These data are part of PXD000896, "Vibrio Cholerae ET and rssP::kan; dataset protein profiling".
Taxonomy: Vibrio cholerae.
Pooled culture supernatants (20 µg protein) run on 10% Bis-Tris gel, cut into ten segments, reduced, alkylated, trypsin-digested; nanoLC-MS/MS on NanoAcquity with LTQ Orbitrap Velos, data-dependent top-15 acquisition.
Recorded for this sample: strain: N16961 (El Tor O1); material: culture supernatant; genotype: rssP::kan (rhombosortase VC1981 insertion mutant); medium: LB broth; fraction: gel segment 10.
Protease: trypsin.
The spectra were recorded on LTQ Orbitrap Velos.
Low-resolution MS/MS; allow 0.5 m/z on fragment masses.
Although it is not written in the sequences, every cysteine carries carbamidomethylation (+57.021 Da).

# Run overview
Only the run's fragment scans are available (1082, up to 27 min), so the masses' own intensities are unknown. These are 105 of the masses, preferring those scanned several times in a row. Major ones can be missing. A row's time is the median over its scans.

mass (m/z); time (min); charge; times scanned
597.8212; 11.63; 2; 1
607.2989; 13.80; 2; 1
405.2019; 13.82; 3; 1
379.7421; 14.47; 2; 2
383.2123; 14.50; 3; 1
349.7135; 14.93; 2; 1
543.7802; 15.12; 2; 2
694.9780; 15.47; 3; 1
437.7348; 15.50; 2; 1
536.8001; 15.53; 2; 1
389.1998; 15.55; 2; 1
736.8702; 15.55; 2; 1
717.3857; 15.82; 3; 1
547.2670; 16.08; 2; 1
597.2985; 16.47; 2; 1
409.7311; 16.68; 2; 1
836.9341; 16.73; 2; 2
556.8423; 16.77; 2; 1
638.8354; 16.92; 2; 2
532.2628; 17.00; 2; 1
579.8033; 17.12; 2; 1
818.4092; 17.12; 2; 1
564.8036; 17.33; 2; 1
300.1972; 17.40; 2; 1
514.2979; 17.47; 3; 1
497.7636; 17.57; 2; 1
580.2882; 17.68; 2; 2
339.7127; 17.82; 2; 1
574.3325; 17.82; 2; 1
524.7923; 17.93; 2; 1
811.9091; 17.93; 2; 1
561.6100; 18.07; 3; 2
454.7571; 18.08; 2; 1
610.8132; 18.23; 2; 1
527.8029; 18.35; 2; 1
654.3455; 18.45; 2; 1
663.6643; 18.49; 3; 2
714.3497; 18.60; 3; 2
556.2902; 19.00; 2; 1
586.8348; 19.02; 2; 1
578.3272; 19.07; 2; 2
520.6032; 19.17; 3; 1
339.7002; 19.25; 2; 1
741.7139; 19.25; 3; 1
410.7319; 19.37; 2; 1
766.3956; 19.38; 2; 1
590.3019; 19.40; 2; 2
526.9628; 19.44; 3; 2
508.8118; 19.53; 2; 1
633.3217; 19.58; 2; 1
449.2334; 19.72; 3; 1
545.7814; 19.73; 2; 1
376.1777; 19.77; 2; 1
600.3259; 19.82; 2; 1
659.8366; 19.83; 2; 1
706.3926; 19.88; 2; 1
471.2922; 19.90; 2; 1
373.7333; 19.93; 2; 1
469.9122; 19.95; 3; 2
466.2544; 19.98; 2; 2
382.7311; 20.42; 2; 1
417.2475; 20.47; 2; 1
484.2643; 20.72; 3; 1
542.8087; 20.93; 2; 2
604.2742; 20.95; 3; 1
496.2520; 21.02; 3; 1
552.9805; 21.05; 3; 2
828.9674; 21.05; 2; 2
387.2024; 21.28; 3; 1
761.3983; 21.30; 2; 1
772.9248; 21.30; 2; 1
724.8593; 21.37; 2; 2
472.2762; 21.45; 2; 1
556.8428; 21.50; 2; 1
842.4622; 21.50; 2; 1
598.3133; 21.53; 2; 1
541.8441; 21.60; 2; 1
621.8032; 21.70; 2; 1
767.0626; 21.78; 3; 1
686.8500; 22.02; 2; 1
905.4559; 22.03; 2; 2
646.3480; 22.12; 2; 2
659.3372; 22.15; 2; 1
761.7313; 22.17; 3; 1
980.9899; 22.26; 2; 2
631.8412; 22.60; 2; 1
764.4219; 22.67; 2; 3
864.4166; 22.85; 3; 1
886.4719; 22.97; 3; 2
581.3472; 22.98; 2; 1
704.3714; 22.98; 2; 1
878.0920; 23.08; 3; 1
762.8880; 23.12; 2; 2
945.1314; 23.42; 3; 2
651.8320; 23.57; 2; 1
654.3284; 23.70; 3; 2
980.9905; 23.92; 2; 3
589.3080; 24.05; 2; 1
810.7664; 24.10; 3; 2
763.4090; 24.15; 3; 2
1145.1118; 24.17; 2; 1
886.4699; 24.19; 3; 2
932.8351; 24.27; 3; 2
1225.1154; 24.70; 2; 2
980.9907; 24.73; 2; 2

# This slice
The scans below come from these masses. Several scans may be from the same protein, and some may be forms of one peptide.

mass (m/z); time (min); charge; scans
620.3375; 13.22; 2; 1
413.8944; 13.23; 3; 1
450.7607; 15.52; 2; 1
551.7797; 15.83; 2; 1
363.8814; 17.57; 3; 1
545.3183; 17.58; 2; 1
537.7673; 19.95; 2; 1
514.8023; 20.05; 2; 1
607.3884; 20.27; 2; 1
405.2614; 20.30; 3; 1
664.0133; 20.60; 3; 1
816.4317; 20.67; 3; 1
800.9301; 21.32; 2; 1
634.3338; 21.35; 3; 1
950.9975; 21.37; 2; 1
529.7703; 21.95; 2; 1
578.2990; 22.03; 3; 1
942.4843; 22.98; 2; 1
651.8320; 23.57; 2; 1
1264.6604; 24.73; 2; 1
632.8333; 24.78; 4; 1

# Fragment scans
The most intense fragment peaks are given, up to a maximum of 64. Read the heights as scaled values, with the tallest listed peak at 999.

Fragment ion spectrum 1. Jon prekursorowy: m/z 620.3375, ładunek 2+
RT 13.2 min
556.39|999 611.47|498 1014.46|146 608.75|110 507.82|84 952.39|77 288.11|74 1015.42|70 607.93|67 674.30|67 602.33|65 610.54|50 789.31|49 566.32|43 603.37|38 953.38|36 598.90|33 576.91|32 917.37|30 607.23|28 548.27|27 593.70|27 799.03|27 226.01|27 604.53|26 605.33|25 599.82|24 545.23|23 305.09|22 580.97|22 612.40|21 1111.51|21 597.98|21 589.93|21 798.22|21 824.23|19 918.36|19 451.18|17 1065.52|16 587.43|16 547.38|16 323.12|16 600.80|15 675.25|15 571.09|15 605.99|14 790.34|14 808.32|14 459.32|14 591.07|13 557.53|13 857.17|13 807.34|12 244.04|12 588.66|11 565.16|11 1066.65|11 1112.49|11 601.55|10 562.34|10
Peaks accounted for: 288.11 -> y2, 545.23 -> y4, 674.30 -> y5, 789.31 -> y6, 917.37 -> y7, 1014.46 -> y8, 507.82 -> y8++, 1111.51 -> y9, 556.39 -> y9++, 226.01 -> b2, 566.32 -> b5, 952.39 -> b8, 1065.52 -> b9, 305.09 -> b3-H2O, 548.27 -> b5-H2O, 611.47 -> precursor-H2O++, 675.25 -> y5 13C, 790.34 -> y6 13C, 918.36 -> y7 13C, 953.38 -> b8 13C, 1015.42 -> y8 13C, 1066.65 -> b9 13C, 1112.49 -> y9 13C
Proposed peptides:
#1 KPPKDEQELR | firm, 99%
From: Thiol:disulfide interchange protein DsbA (dsbA, P32557)

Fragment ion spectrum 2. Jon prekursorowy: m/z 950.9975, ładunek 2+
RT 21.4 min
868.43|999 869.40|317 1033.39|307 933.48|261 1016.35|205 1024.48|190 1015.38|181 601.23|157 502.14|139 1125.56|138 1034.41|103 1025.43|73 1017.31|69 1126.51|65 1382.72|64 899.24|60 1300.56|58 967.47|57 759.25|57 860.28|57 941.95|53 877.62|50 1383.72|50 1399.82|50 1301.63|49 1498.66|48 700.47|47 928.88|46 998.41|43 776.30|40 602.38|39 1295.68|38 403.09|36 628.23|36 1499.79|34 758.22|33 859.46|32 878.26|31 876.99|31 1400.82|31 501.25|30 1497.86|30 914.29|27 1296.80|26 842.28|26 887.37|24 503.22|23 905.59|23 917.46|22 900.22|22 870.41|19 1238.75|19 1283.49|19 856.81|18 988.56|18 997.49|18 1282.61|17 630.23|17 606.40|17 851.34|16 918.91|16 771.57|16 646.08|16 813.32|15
Peaks accounted for: 403.09 -> y3, 601.23 -> y5, 700.47 -> y6, 868.43 -> y8, 967.47 -> y9, 1024.48 -> y10, 1125.56 -> y11, 1295.68 -> y13, 1382.72 -> y14, 1497.86 -> y15, 776.30 -> b7, 1033.39 -> b10, 1300.56 -> b13, 1498.66 -> b15, 501.25 -> b4-H2O, 758.22 -> b7-H2O, 759.25 -> b7-NH3, 860.28 -> b8-NH3, 1015.38 -> b10-H2O, 1016.35 -> b10-NH3, 502.14 -> y4 or b4-NH3, 941.95 -> precursor-H2O++, 602.38 -> y5 13C, 869.40 -> y8 13C, 1017.31 -> b10-NH3 13C, 1025.43 -> y10 13C, 1034.41 -> b10 13C, 1126.51 -> y11 13C, 1296.80 -> y13 13C, 1301.63 -> b13 13C, 1383.72 -> y14 13C, 1499.79 -> b15 13C
Proposed peptides:
#1 QFQDSGLTGVPAVVVNNR | firm, 99%
From: Thiol:disulfide interchange protein DsbA (dsbA, P32557)

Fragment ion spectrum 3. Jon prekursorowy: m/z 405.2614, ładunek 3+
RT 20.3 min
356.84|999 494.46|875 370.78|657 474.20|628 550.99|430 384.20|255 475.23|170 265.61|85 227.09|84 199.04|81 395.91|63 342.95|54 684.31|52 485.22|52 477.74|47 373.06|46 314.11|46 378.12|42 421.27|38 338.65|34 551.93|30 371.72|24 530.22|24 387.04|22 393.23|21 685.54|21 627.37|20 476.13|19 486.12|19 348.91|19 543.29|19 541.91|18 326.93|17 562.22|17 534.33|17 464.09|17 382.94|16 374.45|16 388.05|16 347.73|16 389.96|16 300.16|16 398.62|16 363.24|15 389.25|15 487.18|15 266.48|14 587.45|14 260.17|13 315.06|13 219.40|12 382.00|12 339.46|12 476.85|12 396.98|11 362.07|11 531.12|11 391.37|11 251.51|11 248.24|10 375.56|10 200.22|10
Peaks accounted for: 373.06 -> y3, 474.20 -> y4, 684.31 -> y6, 494.46 -> y8++, 550.99 -> y9++, 227.09 -> b2, 530.22 -> b4, 265.61 -> b4++, 627.37 -> b5, 314.11 -> b5++, 370.78 -> b6++, 421.27 -> b7++, 477.74 -> b8++, 485.22 -> y8-H2O++, 199.04 -> a2, 475.23 -> y4 13C, 531.12 -> b4 13C
Proposed peptides:
#1 ILRM(ox)PITLLK | firm, 99%
From: Sialidase (nanH, P0C6E9)

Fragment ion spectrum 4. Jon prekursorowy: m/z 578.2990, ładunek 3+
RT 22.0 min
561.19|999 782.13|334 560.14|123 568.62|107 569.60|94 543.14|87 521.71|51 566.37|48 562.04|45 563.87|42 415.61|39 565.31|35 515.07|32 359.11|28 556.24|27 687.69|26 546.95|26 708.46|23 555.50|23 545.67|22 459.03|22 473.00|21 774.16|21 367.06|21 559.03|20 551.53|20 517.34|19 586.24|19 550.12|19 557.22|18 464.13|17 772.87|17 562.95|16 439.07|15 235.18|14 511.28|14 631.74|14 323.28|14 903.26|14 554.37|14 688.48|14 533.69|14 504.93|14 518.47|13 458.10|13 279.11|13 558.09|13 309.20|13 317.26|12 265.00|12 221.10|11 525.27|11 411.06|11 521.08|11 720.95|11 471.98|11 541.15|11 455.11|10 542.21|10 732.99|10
Peaks accounted for: 359.11 -> y3, 415.61 -> y7++, 708.46 -> y12++, 782.13 -> y13++, 774.16 -> b7, 687.69 -> b12++, 565.31 -> b10-H2O++
Proposed peptides:
#1 AVFSMHTEPFNIIAR | firm, 99%
From: TAXI family TRAP transporter solute-binding subunit (D6U24_12840, A0A0H6LKE4)

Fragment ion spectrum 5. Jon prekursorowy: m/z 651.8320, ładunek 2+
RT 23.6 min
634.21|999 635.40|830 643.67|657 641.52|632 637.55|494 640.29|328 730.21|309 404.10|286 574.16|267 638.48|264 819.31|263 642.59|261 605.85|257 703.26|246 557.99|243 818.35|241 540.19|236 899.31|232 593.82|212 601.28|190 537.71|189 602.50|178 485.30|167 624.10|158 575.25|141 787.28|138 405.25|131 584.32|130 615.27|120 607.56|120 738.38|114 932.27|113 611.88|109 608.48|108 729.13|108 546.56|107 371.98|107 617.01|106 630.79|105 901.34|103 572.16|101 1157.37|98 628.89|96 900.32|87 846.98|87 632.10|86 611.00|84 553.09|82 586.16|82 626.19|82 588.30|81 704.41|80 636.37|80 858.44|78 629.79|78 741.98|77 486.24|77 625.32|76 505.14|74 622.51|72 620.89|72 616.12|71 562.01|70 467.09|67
Peaks accounted for: 404.10 -> y4, 574.16 -> y6, 703.26 -> y7, 818.35 -> y8, 371.98 -> b3, 485.30 -> b4, 899.31 -> b8, 467.09 -> b4-H2O, 572.16 -> a5, 643.67 -> precursor-NH3++, 704.41 -> y7 13C, 900.32 -> b8 13C
Proposed peptides:
#1 (pyro)-QIFLDEGIDAAK | firm, 98%
From: Thiol:disulfide interchange protein DsbA (dsbA, P32557)

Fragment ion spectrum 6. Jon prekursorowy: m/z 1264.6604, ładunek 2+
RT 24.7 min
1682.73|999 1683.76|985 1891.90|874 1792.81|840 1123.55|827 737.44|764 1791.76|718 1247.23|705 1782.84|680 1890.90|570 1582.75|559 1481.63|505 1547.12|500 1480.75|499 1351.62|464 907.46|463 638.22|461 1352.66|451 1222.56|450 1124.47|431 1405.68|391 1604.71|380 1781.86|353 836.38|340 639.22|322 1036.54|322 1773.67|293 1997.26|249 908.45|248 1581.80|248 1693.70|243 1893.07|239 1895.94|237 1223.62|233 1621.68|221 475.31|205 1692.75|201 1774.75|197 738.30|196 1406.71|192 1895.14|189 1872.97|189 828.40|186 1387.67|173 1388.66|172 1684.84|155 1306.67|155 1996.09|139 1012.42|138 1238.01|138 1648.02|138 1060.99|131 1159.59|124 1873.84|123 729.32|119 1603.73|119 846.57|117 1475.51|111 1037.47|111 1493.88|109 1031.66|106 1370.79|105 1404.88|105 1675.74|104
Peaks accounted for: 475.31 -> y4, 638.22 -> y5, 737.44 -> y6, 836.38 -> y7, 907.46 -> y8, 1036.54 -> y9, 1123.55 -> y10, 1222.56 -> y11, 1351.62 -> y12, 1480.75 -> y13, 1581.80 -> y14, 1682.73 -> y15, 1781.86 -> y16, 1996.09 -> y18, 846.57 -> b9, 1306.67 -> b13, 1405.68 -> b14, 1621.68 -> b16, 1692.75 -> b17, 1791.76 -> b18, 1890.90 -> b19, 729.32 -> b8-H2O, 828.40 -> b9-H2O, 1159.59 -> b12-H2O, 1387.67 -> b14-H2O, 1603.73 -> b16-H2O, 1872.97 -> b19-H2O, 738.30 -> y6 13C, 908.45 -> y8 13C, 1037.47 -> y9 13C, 1124.47 -> y10 13C, 1223.62 -> y11 13C, 1352.66 -> y12 13C, 1388.66 -> b14-H2O 13C, 1406.71 -> b14 13C, 1481.63 -> y13 13C, 1683.76 -> y15 13C, 1693.70 -> b17 13C, 1792.81 -> b18 13C, 1873.84 -> b19-H2O 13C
Proposed peptides:
#1 SFGVAATLVTTEEVSEAVVYNLTK | firm, 99%
From: TAXI family TRAP transporter solute-binding subunit (D6U24_12840, A0A0H6LKE4)

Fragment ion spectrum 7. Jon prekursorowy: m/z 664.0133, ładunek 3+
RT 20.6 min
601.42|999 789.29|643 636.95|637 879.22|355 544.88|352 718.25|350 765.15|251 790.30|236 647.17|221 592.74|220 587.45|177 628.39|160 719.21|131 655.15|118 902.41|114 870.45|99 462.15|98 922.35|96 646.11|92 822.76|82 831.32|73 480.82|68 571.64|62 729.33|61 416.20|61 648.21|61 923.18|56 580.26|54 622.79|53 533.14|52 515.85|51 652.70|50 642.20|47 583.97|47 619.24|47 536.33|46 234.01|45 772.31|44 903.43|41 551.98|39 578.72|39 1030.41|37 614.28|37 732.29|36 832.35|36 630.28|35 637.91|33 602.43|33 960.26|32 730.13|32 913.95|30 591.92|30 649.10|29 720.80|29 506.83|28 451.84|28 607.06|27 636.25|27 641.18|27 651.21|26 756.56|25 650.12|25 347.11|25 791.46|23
Peaks accounted for: 347.11 -> y3, 462.15 -> y4, 533.14 -> y5, 647.17 -> y6, 718.25 -> y7, 789.29 -> y8, 902.41 -> y9, 451.84 -> y9++, 1030.41 -> y10, 515.85 -> y10++, 580.26 -> y11++, 619.24 -> b5, 732.29 -> b6, 831.32 -> b7, 544.88 -> b9++, 601.42 -> b10++, 636.95 -> b11++, 729.33 -> b13++, 765.15 -> b14++, 822.76 -> b15++, 879.22 -> b16++, 772.31 -> y8-NH3, 592.74 -> b10-NH3++ or b10-H2O++, 922.35 -> b17++ or y17++, 648.21 -> y6 13C, 719.21 -> y7 13C, 790.30 -> y8 13C, 832.35 -> b7 13C, 903.43 -> y9 13C
Proposed peptides:
#1 M(ox)NKTQLVEQIAANADISK | firm, 99%
From: DNA-binding protein HU-beta (hupB, Q9KQS9)

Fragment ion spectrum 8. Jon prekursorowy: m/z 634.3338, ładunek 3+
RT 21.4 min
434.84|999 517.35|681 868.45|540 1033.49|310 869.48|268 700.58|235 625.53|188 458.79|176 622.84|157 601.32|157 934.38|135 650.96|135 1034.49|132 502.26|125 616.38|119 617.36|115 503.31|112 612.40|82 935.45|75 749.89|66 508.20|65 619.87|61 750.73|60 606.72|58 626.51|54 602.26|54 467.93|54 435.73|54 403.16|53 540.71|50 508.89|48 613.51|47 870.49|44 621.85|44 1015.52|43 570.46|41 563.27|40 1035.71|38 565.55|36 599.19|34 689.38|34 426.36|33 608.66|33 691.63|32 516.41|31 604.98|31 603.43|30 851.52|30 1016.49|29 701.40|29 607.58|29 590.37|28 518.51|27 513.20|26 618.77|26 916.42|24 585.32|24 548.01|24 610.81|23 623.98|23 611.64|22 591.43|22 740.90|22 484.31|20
The same neutral mass as scan 2, at another charge and at about the same time. Shared peaks include that scan's b10, y3, y5 and y8.
Peaks accounted for: 403.16 -> y3, 502.26 -> y4, 601.32 -> y5, 868.45 -> y8, 434.84 -> y8++, 563.27 -> y11++, 619.87 -> y12++, 934.38 -> b9, 1033.49 -> b10, 517.35 -> b10++, 650.96 -> b13++, 700.58 -> b14++, 916.42 -> b9-H2O, 458.79 -> b9-H2O++, 1015.52 -> b10-H2O, 602.26 -> y5 13C, 869.48 -> y8 13C, 935.45 -> b9 13C, 1034.49 -> b10 13C
Proposed peptides:
#1 QFQDSGLTGVPAVVVNNR | firm, 99%
From: Thiol:disulfide interchange protein DsbA (dsbA, P32557)

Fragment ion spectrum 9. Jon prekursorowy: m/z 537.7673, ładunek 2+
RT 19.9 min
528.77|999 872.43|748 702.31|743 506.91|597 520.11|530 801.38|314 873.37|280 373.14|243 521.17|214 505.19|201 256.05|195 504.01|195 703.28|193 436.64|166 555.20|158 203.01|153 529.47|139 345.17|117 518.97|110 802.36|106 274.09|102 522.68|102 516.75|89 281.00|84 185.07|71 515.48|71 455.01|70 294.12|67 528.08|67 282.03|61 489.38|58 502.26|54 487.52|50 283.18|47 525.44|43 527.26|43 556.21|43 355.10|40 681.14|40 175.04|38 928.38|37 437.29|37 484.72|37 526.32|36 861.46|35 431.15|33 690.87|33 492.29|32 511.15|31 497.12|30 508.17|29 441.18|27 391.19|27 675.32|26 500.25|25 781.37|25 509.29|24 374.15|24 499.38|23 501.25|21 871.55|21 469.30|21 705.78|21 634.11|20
Peaks accounted for: 294.12 -> y2, 441.18 -> y3, 555.20 -> y4, 702.31 -> y5, 801.38 -> y6, 872.43 -> y7, 436.64 -> y7++, 203.01 -> b2, 274.09 -> b3, 373.14 -> b4, 520.11 -> b5, 781.37 -> b7, 928.38 -> b8, 185.07 -> b2-H2O, 256.05 -> b3-H2O, 355.10 -> b4-H2O, 502.26 -> b5-H2O, 175.04 -> a2, 345.17 -> a4, 528.77 -> precursor-H2O++, 529.47 -> precursor-NH3++, 374.15 -> b4 13C, 521.17 -> b5 13C, 556.21 -> y4 13C, 703.28 -> y5 13C, 802.36 -> y6 13C, 873.37 -> y7 13C
Proposed peptides:
#1 TTAVFNM(ox)FK | firm, 99%
From: Protein yciN (yciN, A0A656A784)

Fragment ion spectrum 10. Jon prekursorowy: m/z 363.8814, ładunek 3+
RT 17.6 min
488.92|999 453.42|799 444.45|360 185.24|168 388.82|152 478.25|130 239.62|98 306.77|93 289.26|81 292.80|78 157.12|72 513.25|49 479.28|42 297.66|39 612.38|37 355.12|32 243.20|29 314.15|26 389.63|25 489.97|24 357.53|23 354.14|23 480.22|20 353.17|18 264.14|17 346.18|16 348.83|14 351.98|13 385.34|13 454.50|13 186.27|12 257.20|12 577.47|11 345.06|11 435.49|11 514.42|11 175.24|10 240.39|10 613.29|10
Peaks accounted for: 478.25 -> y4, 239.62 -> y4++, 289.26 -> y5++, 388.82 -> y7++, 453.42 -> y8++, 488.92 -> y9++, 185.24 -> b2, 314.15 -> b3, 513.25 -> b5, 612.38 -> b6, 306.77 -> b6++, 355.12 -> b7++, 444.45 -> y8-H2O++, 297.66 -> b6-H2O++, 157.12 -> a2, 479.28 -> y4 13C, 514.42 -> b5 13C, 613.29 -> b6 13C
Proposed peptides:
#1 IAEAKVPSFK | firm, 99%
From: DNA-binding protein HU-beta (hupB, Q9KQS9)

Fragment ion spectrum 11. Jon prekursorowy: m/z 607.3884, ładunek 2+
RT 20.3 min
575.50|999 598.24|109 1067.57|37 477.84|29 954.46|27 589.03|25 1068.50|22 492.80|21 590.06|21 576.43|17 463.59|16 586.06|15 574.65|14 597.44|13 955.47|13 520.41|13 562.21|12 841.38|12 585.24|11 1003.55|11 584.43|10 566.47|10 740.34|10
Peaks accounted for: 954.46 -> b8, 477.84 -> b8++, 1067.57 -> b9, 598.24 -> precursor-H2O++, 955.47 -> b8 13C, 1068.50 -> b9 13C
Proposed peptides:
#1 ILRM(ox)PITLLK | good, 90%
From: Sialidase (nanH, P0C6E9)

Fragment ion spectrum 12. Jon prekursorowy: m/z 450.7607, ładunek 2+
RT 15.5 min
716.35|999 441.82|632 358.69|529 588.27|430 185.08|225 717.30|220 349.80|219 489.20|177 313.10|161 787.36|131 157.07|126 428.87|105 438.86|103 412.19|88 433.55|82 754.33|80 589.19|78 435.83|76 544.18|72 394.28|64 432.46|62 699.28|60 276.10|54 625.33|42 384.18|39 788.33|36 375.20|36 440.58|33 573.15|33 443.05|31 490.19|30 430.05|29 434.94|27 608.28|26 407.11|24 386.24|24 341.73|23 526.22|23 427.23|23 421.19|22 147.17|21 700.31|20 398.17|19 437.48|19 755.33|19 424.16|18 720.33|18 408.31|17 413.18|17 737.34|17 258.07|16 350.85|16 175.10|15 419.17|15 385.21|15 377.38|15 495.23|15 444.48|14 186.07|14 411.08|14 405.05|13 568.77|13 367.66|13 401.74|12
Peaks accounted for: 147.17 -> y1, 276.10 -> y2, 375.20 -> y3, 489.20 -> y4, 588.27 -> y5, 716.35 -> y6, 358.69 -> y6++, 787.36 -> y7, 185.08 -> b2, 313.10 -> b3, 412.19 -> b4, 526.22 -> b5, 625.33 -> b6, 754.33 -> b7, 699.28 -> y6-NH3, 349.80 -> y6-H2O++, 608.28 -> b6-NH3, 157.07 -> a2, 384.18 -> a4, 441.82 -> precursor-H2O++, 413.18 -> b4 13C, 490.19 -> y4 13C, 589.19 -> y5 13C, 700.31 -> y6-NH3 13C, 717.30 -> y6 13C, 755.33 -> b7 13C, 788.33 -> y7 13C
Proposed peptides:
#1 LAQVNVEK | firm, 99%
From: YcgL domain-containing protein VC_1957 (VC_1957, Q9KQP1) (or a close relative)

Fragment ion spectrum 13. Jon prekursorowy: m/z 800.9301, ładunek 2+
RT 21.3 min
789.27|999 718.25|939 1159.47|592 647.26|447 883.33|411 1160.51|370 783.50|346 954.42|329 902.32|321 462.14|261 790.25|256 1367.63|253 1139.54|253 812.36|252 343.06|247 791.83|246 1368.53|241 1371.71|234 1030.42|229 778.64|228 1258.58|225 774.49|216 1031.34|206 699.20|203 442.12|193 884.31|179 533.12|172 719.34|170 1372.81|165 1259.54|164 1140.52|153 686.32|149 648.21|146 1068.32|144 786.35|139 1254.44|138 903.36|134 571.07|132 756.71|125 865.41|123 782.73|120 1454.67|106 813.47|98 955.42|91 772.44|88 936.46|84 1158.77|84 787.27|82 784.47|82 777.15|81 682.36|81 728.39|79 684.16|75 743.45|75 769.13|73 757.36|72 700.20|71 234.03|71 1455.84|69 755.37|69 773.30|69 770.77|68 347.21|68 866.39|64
Relative to scan 7, the neutral mass is about 389.17 Da lighter. Recurring here: scan 7's y3, y4, y5, y6, y7, y8, y9 and y10. Shifted by that mass: scan 7's b6 to 343.06 (b3 here), b7 to 442.12 (b4 here).
Peaks accounted for: 234.03 -> y2, 347.21 -> y3, 462.14 -> y4, 533.12 -> y5, 647.26 -> y6, 718.25 -> y7, 789.27 -> y8, 902.32 -> y9, 1030.42 -> y10, 1159.47 -> y11, 1258.58 -> y12, 1371.71 -> y13, 686.32 -> y13++, 343.06 -> b3, 442.12 -> b4, 571.07 -> b5, 699.20 -> b6, 812.36 -> b7, 883.33 -> b8, 954.42 -> b9, 1068.32 -> b10, 1139.54 -> b11, 1254.44 -> b12, 1367.63 -> b13, 1454.67 -> b14, 682.36 -> b6-NH3, 865.41 -> b8-H2O, 936.46 -> b9-H2O, 791.83 -> precursor-H2O++, 648.21 -> y6 13C, 719.34 -> y7 13C, 790.25 -> y8 13C, 813.47 -> b7 13C, 884.31 -> b8 13C, 903.36 -> y9 13C, 955.42 -> b9 13C, 1140.52 -> b11 13C, 1160.51 -> y11 13C, 1259.54 -> y12 13C, 1368.53 -> b13 13C, 1372.81 -> y13 13C, 1455.84 -> b14 13C
Proposed peptides:
#1 TQLVEQIAANADISK | firm, 99%
From: DNA-binding protein HU-beta (hupB, Q9KQS9)

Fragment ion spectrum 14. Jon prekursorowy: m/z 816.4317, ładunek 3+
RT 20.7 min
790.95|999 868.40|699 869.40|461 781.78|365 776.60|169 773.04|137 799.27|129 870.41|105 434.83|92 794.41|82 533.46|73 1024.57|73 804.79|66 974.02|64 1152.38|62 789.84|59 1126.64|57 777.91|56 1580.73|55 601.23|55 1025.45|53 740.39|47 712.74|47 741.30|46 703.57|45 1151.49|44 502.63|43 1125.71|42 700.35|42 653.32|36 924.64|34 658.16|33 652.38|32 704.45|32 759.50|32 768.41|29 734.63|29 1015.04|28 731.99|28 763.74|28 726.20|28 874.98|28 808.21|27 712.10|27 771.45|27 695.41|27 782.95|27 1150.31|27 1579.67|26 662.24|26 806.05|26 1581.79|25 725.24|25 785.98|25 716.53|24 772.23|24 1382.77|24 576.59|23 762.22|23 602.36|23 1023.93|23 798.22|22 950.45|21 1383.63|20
Relative to scan 2, the neutral mass is about 546.29 Da heavier. Recurring here: scan 2's y5, y6, y8, y10, y11 and y14. Shifted by that mass: that scan's b10 to 1579.67 (b14 here).
Peaks accounted for: 601.23 -> y5, 700.35 -> y6, 771.45 -> y7, 868.40 -> y8, 434.83 -> y8++, 1024.57 -> y10, 1125.71 -> y11, 1382.77 -> y14, 1015.04 -> y19++, 1152.38 -> b9, 1579.67 -> b14, 794.41 -> a6, 781.78 -> b14-H2O++ or b14-NH3++, 602.36 -> y5 13C, 869.40 -> y8 13C, 1025.45 -> y10 13C, 1383.63 -> y14 13C
Proposed peptides:
#1 RFDKQFQDSGLTGVPAVVVNNR | firm, 99%
From: Thiol:disulfide interchange protein DsbA (dsbA, P32557)

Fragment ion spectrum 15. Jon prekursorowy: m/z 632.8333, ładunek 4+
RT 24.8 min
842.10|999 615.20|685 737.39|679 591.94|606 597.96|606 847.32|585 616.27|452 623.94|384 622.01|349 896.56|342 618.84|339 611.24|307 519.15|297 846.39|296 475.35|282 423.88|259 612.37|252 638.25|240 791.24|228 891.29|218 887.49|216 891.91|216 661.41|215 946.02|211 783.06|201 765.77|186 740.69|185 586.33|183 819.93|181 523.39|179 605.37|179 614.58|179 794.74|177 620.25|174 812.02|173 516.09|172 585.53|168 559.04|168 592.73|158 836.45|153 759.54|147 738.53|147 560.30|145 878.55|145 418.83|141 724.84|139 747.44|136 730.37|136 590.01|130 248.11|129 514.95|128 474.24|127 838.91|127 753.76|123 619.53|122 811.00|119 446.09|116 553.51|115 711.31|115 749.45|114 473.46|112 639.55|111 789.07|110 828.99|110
The same neutral mass as scan 6, at another charge and at about the same time. Shared peaks include that scan's b9, y4, y5, y6 and y7.
Peaks accounted for: 248.11 -> y2, 475.35 -> y4, 638.25 -> y5, 737.39 -> y6, 836.45 -> y7, 842.10 -> y15++, 747.44 -> b8, 846.39 -> b9, 847.32 -> b17++, 896.56 -> b18++, 946.02 -> b19++, 620.25 -> y5-H2O, 738.53 -> y6 13C
Proposed peptides:
#1 SFGVAATLVTTEEVSEAVVYNLTK | good, 90%
From: TAXI family TRAP transporter solute-binding subunit (D6U24_12840, A0A0H6LKE4)

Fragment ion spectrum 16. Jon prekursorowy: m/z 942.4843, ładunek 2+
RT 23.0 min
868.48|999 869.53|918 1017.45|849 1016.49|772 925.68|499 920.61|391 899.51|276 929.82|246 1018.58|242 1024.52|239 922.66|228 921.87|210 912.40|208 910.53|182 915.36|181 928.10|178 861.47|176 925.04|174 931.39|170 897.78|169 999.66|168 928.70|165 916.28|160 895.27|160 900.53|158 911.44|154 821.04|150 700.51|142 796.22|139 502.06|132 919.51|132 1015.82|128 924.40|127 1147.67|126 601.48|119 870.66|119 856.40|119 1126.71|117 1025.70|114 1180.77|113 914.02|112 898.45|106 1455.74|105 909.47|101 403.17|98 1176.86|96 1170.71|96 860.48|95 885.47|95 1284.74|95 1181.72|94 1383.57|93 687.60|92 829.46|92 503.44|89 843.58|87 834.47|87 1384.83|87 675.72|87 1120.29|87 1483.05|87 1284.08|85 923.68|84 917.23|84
Compared with scan 8, the neutral mass is about 17.03 Da lighter. The peaks in common include that scan's y3, y5 and y8. Moved by the same mass: scan 8's b10 to 1016.49.
Peaks accounted for: 403.17 -> y3, 601.48 -> y5, 700.51 -> y6, 868.48 -> y8, 1024.52 -> y10, 860.48 -> b8, 1016.49 -> b10, 899.51 -> b9-H2O, 502.06 -> b4 or y4, 900.53 -> b9-H2O 13C, 1025.70 -> y10 13C
Proposed peptides:
#1 (pyro)-QFQDSGLTGVPAVVVNNR | good, 90%
From: Thiol:disulfide interchange protein DsbA (dsbA, P32557)

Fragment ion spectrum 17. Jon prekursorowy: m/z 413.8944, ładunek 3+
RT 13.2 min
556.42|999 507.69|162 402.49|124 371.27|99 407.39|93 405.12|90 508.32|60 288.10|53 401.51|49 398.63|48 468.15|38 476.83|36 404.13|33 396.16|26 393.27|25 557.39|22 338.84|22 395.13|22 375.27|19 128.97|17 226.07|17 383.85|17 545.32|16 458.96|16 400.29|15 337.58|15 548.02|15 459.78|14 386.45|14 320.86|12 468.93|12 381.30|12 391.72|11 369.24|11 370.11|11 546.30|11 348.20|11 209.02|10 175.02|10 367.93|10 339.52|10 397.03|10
Same neutral mass as scan 1, at another charge and at about the same time. Recurring here: that scan's y2, y8++ and y9++.
Peaks accounted for: 288.10 -> y2, 395.13 -> y6++, 507.69 -> y8++, 556.42 -> y9++, 371.27 -> y9+++, 476.83 -> b8++
Proposed peptides:
#1 KPPKDEQELR | firm, 99%
From: Thiol:disulfide interchange protein DsbA (dsbA, P32557)

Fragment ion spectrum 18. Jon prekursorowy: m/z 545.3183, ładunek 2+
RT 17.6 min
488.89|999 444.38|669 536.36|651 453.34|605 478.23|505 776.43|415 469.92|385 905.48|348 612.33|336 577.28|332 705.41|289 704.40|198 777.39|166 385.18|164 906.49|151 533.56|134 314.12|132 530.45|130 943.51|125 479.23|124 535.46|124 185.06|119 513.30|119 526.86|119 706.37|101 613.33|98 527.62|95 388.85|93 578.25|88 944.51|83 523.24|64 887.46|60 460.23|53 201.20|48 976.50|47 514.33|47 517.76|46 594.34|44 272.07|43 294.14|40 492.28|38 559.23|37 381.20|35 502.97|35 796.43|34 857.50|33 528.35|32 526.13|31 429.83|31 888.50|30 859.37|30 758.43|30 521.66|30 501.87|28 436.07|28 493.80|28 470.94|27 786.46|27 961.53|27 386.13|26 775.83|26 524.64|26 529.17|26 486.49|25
Same neutral mass as scan 10, at another charge and at about the same time. Recurring here: scan 10's b2, b3, b5, b6, y4, y7++, y8++ and y9++.
Peaks accounted for: 294.14 -> y2, 381.20 -> y3, 478.23 -> y4, 577.28 -> y5, 705.41 -> y6, 776.43 -> y7, 388.85 -> y7++, 905.48 -> y8, 453.34 -> y8++, 976.50 -> y9, 488.89 -> y9++, 185.06 -> b2, 314.12 -> b3, 385.18 -> b4, 513.30 -> b5, 612.33 -> b6, 796.43 -> b8, 943.51 -> b9, 460.23 -> y4-H2O, 559.23 -> y5-H2O, 758.43 -> y7-H2O, 887.46 -> y8-H2O, 444.38 -> y8-H2O++, 594.34 -> b6-H2O, 536.36 -> precursor-H2O++, 386.13 -> b4 13C, 479.23 -> y4 13C, 514.33 -> b5 13C, 578.25 -> y5 13C, 613.33 -> b6 13C, 706.37 -> y6 13C, 777.39 -> y7 13C, 906.49 -> y8 13C, 944.51 -> b9 13C
Proposed peptides:
#1 IAEAKVPSFK | firm, 99%
From: DNA-binding protein HU-beta (hupB, Q9KQS9)

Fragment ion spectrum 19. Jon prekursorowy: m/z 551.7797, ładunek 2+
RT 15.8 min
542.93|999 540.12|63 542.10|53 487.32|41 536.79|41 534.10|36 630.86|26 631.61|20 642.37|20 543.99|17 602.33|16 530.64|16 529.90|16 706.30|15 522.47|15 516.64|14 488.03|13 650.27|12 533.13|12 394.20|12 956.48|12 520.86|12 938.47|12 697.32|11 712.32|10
Peaks accounted for: 542.93 -> precursor-H2O++
Proposed peptides:
#1 EGEHYQVLK | firm, 98%
From: Thiol:disulfide interchange protein DsbA (dsbA, P32557)

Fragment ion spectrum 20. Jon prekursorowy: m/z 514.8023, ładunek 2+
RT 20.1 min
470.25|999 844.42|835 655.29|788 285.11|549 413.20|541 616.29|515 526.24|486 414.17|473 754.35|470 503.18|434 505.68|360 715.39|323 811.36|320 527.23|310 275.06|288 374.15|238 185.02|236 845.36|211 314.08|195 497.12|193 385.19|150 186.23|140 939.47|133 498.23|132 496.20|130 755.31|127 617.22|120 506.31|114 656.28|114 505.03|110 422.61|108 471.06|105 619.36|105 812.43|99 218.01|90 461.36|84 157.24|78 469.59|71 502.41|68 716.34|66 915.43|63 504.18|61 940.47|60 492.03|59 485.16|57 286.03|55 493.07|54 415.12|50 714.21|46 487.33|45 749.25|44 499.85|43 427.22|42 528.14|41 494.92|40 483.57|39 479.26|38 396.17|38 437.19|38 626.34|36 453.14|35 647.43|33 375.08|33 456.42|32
Peaks accounted for: 218.01 -> y2, 275.06 -> y3, 374.15 -> y4, 503.18 -> y5, 616.29 -> y6, 715.39 -> y7, 844.42 -> y8, 422.61 -> y8++, 915.43 -> y9, 185.02 -> b2, 314.08 -> b3, 413.20 -> b4, 526.24 -> b5, 655.29 -> b6, 754.35 -> b7, 811.36 -> b8, 939.47 -> b9, 470.25 -> b9++, 485.16 -> y5-H2O, 396.17 -> b4-NH3, 385.19 -> a4, 505.68 -> precursor-H2O++, 375.08 -> y4 13C, 504.18 -> y5 13C, 617.22 -> y6 13C, 656.28 -> b6 13C, 716.34 -> y7 13C, 755.31 -> b7 13C, 812.43 -> b8 13C, 845.36 -> y8 13C, 940.47 -> b9 13C
Proposed peptides:
#1 LAEVLEVGKA | firm, 99%
From: Basal-body rod modification protein FlgD (VC_2198, Q9KQ09)

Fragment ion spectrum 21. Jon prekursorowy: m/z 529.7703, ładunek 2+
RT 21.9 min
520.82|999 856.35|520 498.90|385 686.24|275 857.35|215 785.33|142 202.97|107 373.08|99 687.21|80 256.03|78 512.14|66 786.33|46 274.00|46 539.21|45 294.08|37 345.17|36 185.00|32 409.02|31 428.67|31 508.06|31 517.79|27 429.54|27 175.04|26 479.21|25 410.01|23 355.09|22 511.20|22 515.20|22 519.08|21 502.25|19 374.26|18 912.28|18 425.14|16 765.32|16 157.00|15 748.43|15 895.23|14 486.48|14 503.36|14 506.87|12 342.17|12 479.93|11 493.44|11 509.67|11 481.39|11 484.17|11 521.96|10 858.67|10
Relative to scan 9, the neutral mass is about 15.99 Da lighter. Recurring here: scan 9's b2, b3, b4 and y2. Shifted by that mass: scan 9's y3 to 425.14, y4 to 539.21, y5 to 686.24, y6 to 785.33, y7 to 856.35.
Peaks accounted for: 294.08 -> y2, 425.14 -> y3, 539.21 -> y4, 686.24 -> y5, 785.33 -> y6, 856.35 -> y7, 428.67 -> y7++, 479.21 -> y8++, 202.97 -> b2, 274.00 -> b3, 373.08 -> b4, 185.00 -> b2-H2O, 256.03 -> b3-H2O, 355.09 -> b4-H2O, 175.04 -> a2, 345.17 -> a4, 520.82 -> precursor-H2O++, 374.26 -> b4 13C, 687.21 -> y5 13C, 786.33 -> y6 13C, 857.35 -> y7 13C
Proposed peptides:
#1 TTAVFNMFK | firm, 99%
From: Protein yciN (yciN, A0A656A784)

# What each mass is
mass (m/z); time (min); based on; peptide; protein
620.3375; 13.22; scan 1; KPPKDEQELR; dsbA
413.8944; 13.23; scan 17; KPPKDEQELR; dsbA
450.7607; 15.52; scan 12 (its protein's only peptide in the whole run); LAQVNVEK; VC_1957 (or a close relative) (rests on one peptide)
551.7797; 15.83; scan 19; EGEHYQVLK; dsbA
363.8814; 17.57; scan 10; IAEAKVPSFK; hupB
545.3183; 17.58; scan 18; IAEAKVPSFK; hupB
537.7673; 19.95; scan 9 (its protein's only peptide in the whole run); TTAVFNM(ox)FK; yciN (rests on one peptide)
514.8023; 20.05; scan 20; LAEVLEVGKA; Basal-body rod modification protein FlgD (Q9KQ09)
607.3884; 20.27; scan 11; ILRM(ox)PITLLK; nanH
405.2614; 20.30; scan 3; ILRM(ox)PITLLK; nanH
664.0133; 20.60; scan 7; M(ox)NKTQLVEQIAANADISK; hupB
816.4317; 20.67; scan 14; RFDKQFQDSGLTGVPAVVVNNR; dsbA
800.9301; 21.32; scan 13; TQLVEQIAANADISK; hupB
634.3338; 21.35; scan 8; QFQDSGLTGVPAVVVNNR; dsbA
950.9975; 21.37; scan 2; QFQDSGLTGVPAVVVNNR; dsbA
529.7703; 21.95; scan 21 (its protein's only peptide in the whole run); TTAVFNMFK; yciN (rests on one peptide)
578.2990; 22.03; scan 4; AVFSMHTEPFNIIAR; TAXI family TRAP transporter solute-binding subunit (A0A0H6LKE4)
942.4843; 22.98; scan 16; (pyro)-QFQDSGLTGVPAVVVNNR; dsbA
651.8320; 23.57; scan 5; (pyro)-QIFLDEGIDAAK; dsbA
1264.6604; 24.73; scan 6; SFGVAATLVTTEEVSEAVVYNLTK; TAXI family TRAP transporter solute-binding subunit (A0A0H6LKE4)
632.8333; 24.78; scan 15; SFGVAATLVTTEEVSEAVVYNLTK; TAXI family TRAP transporter solute-binding subunit (A0A0H6LKE4)

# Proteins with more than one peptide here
- Scans 1, 2, 5, 8, 14, 16, 17 and 19: 5 peptides of Thiol:disulfide interchange protein DsbA (dsbA, P32557). These scans cover residues 24-32, 117-138 and 154-175 of its 200 residues.
- Scans 4, 6 and 15: 2 peptides of TAXI family TRAP transporter solute-binding subunit (D6U24_12840, A0A0H6LKE4). These scans cover residues 118-132 and 257-280 of its 328 residues.
- Scans 7, 10, 13 and 18: 3 peptides of DNA-binding protein HU-beta (hupB, Q9KQS9). These scans cover residues 1-18 and 71-80 of its 90 residues.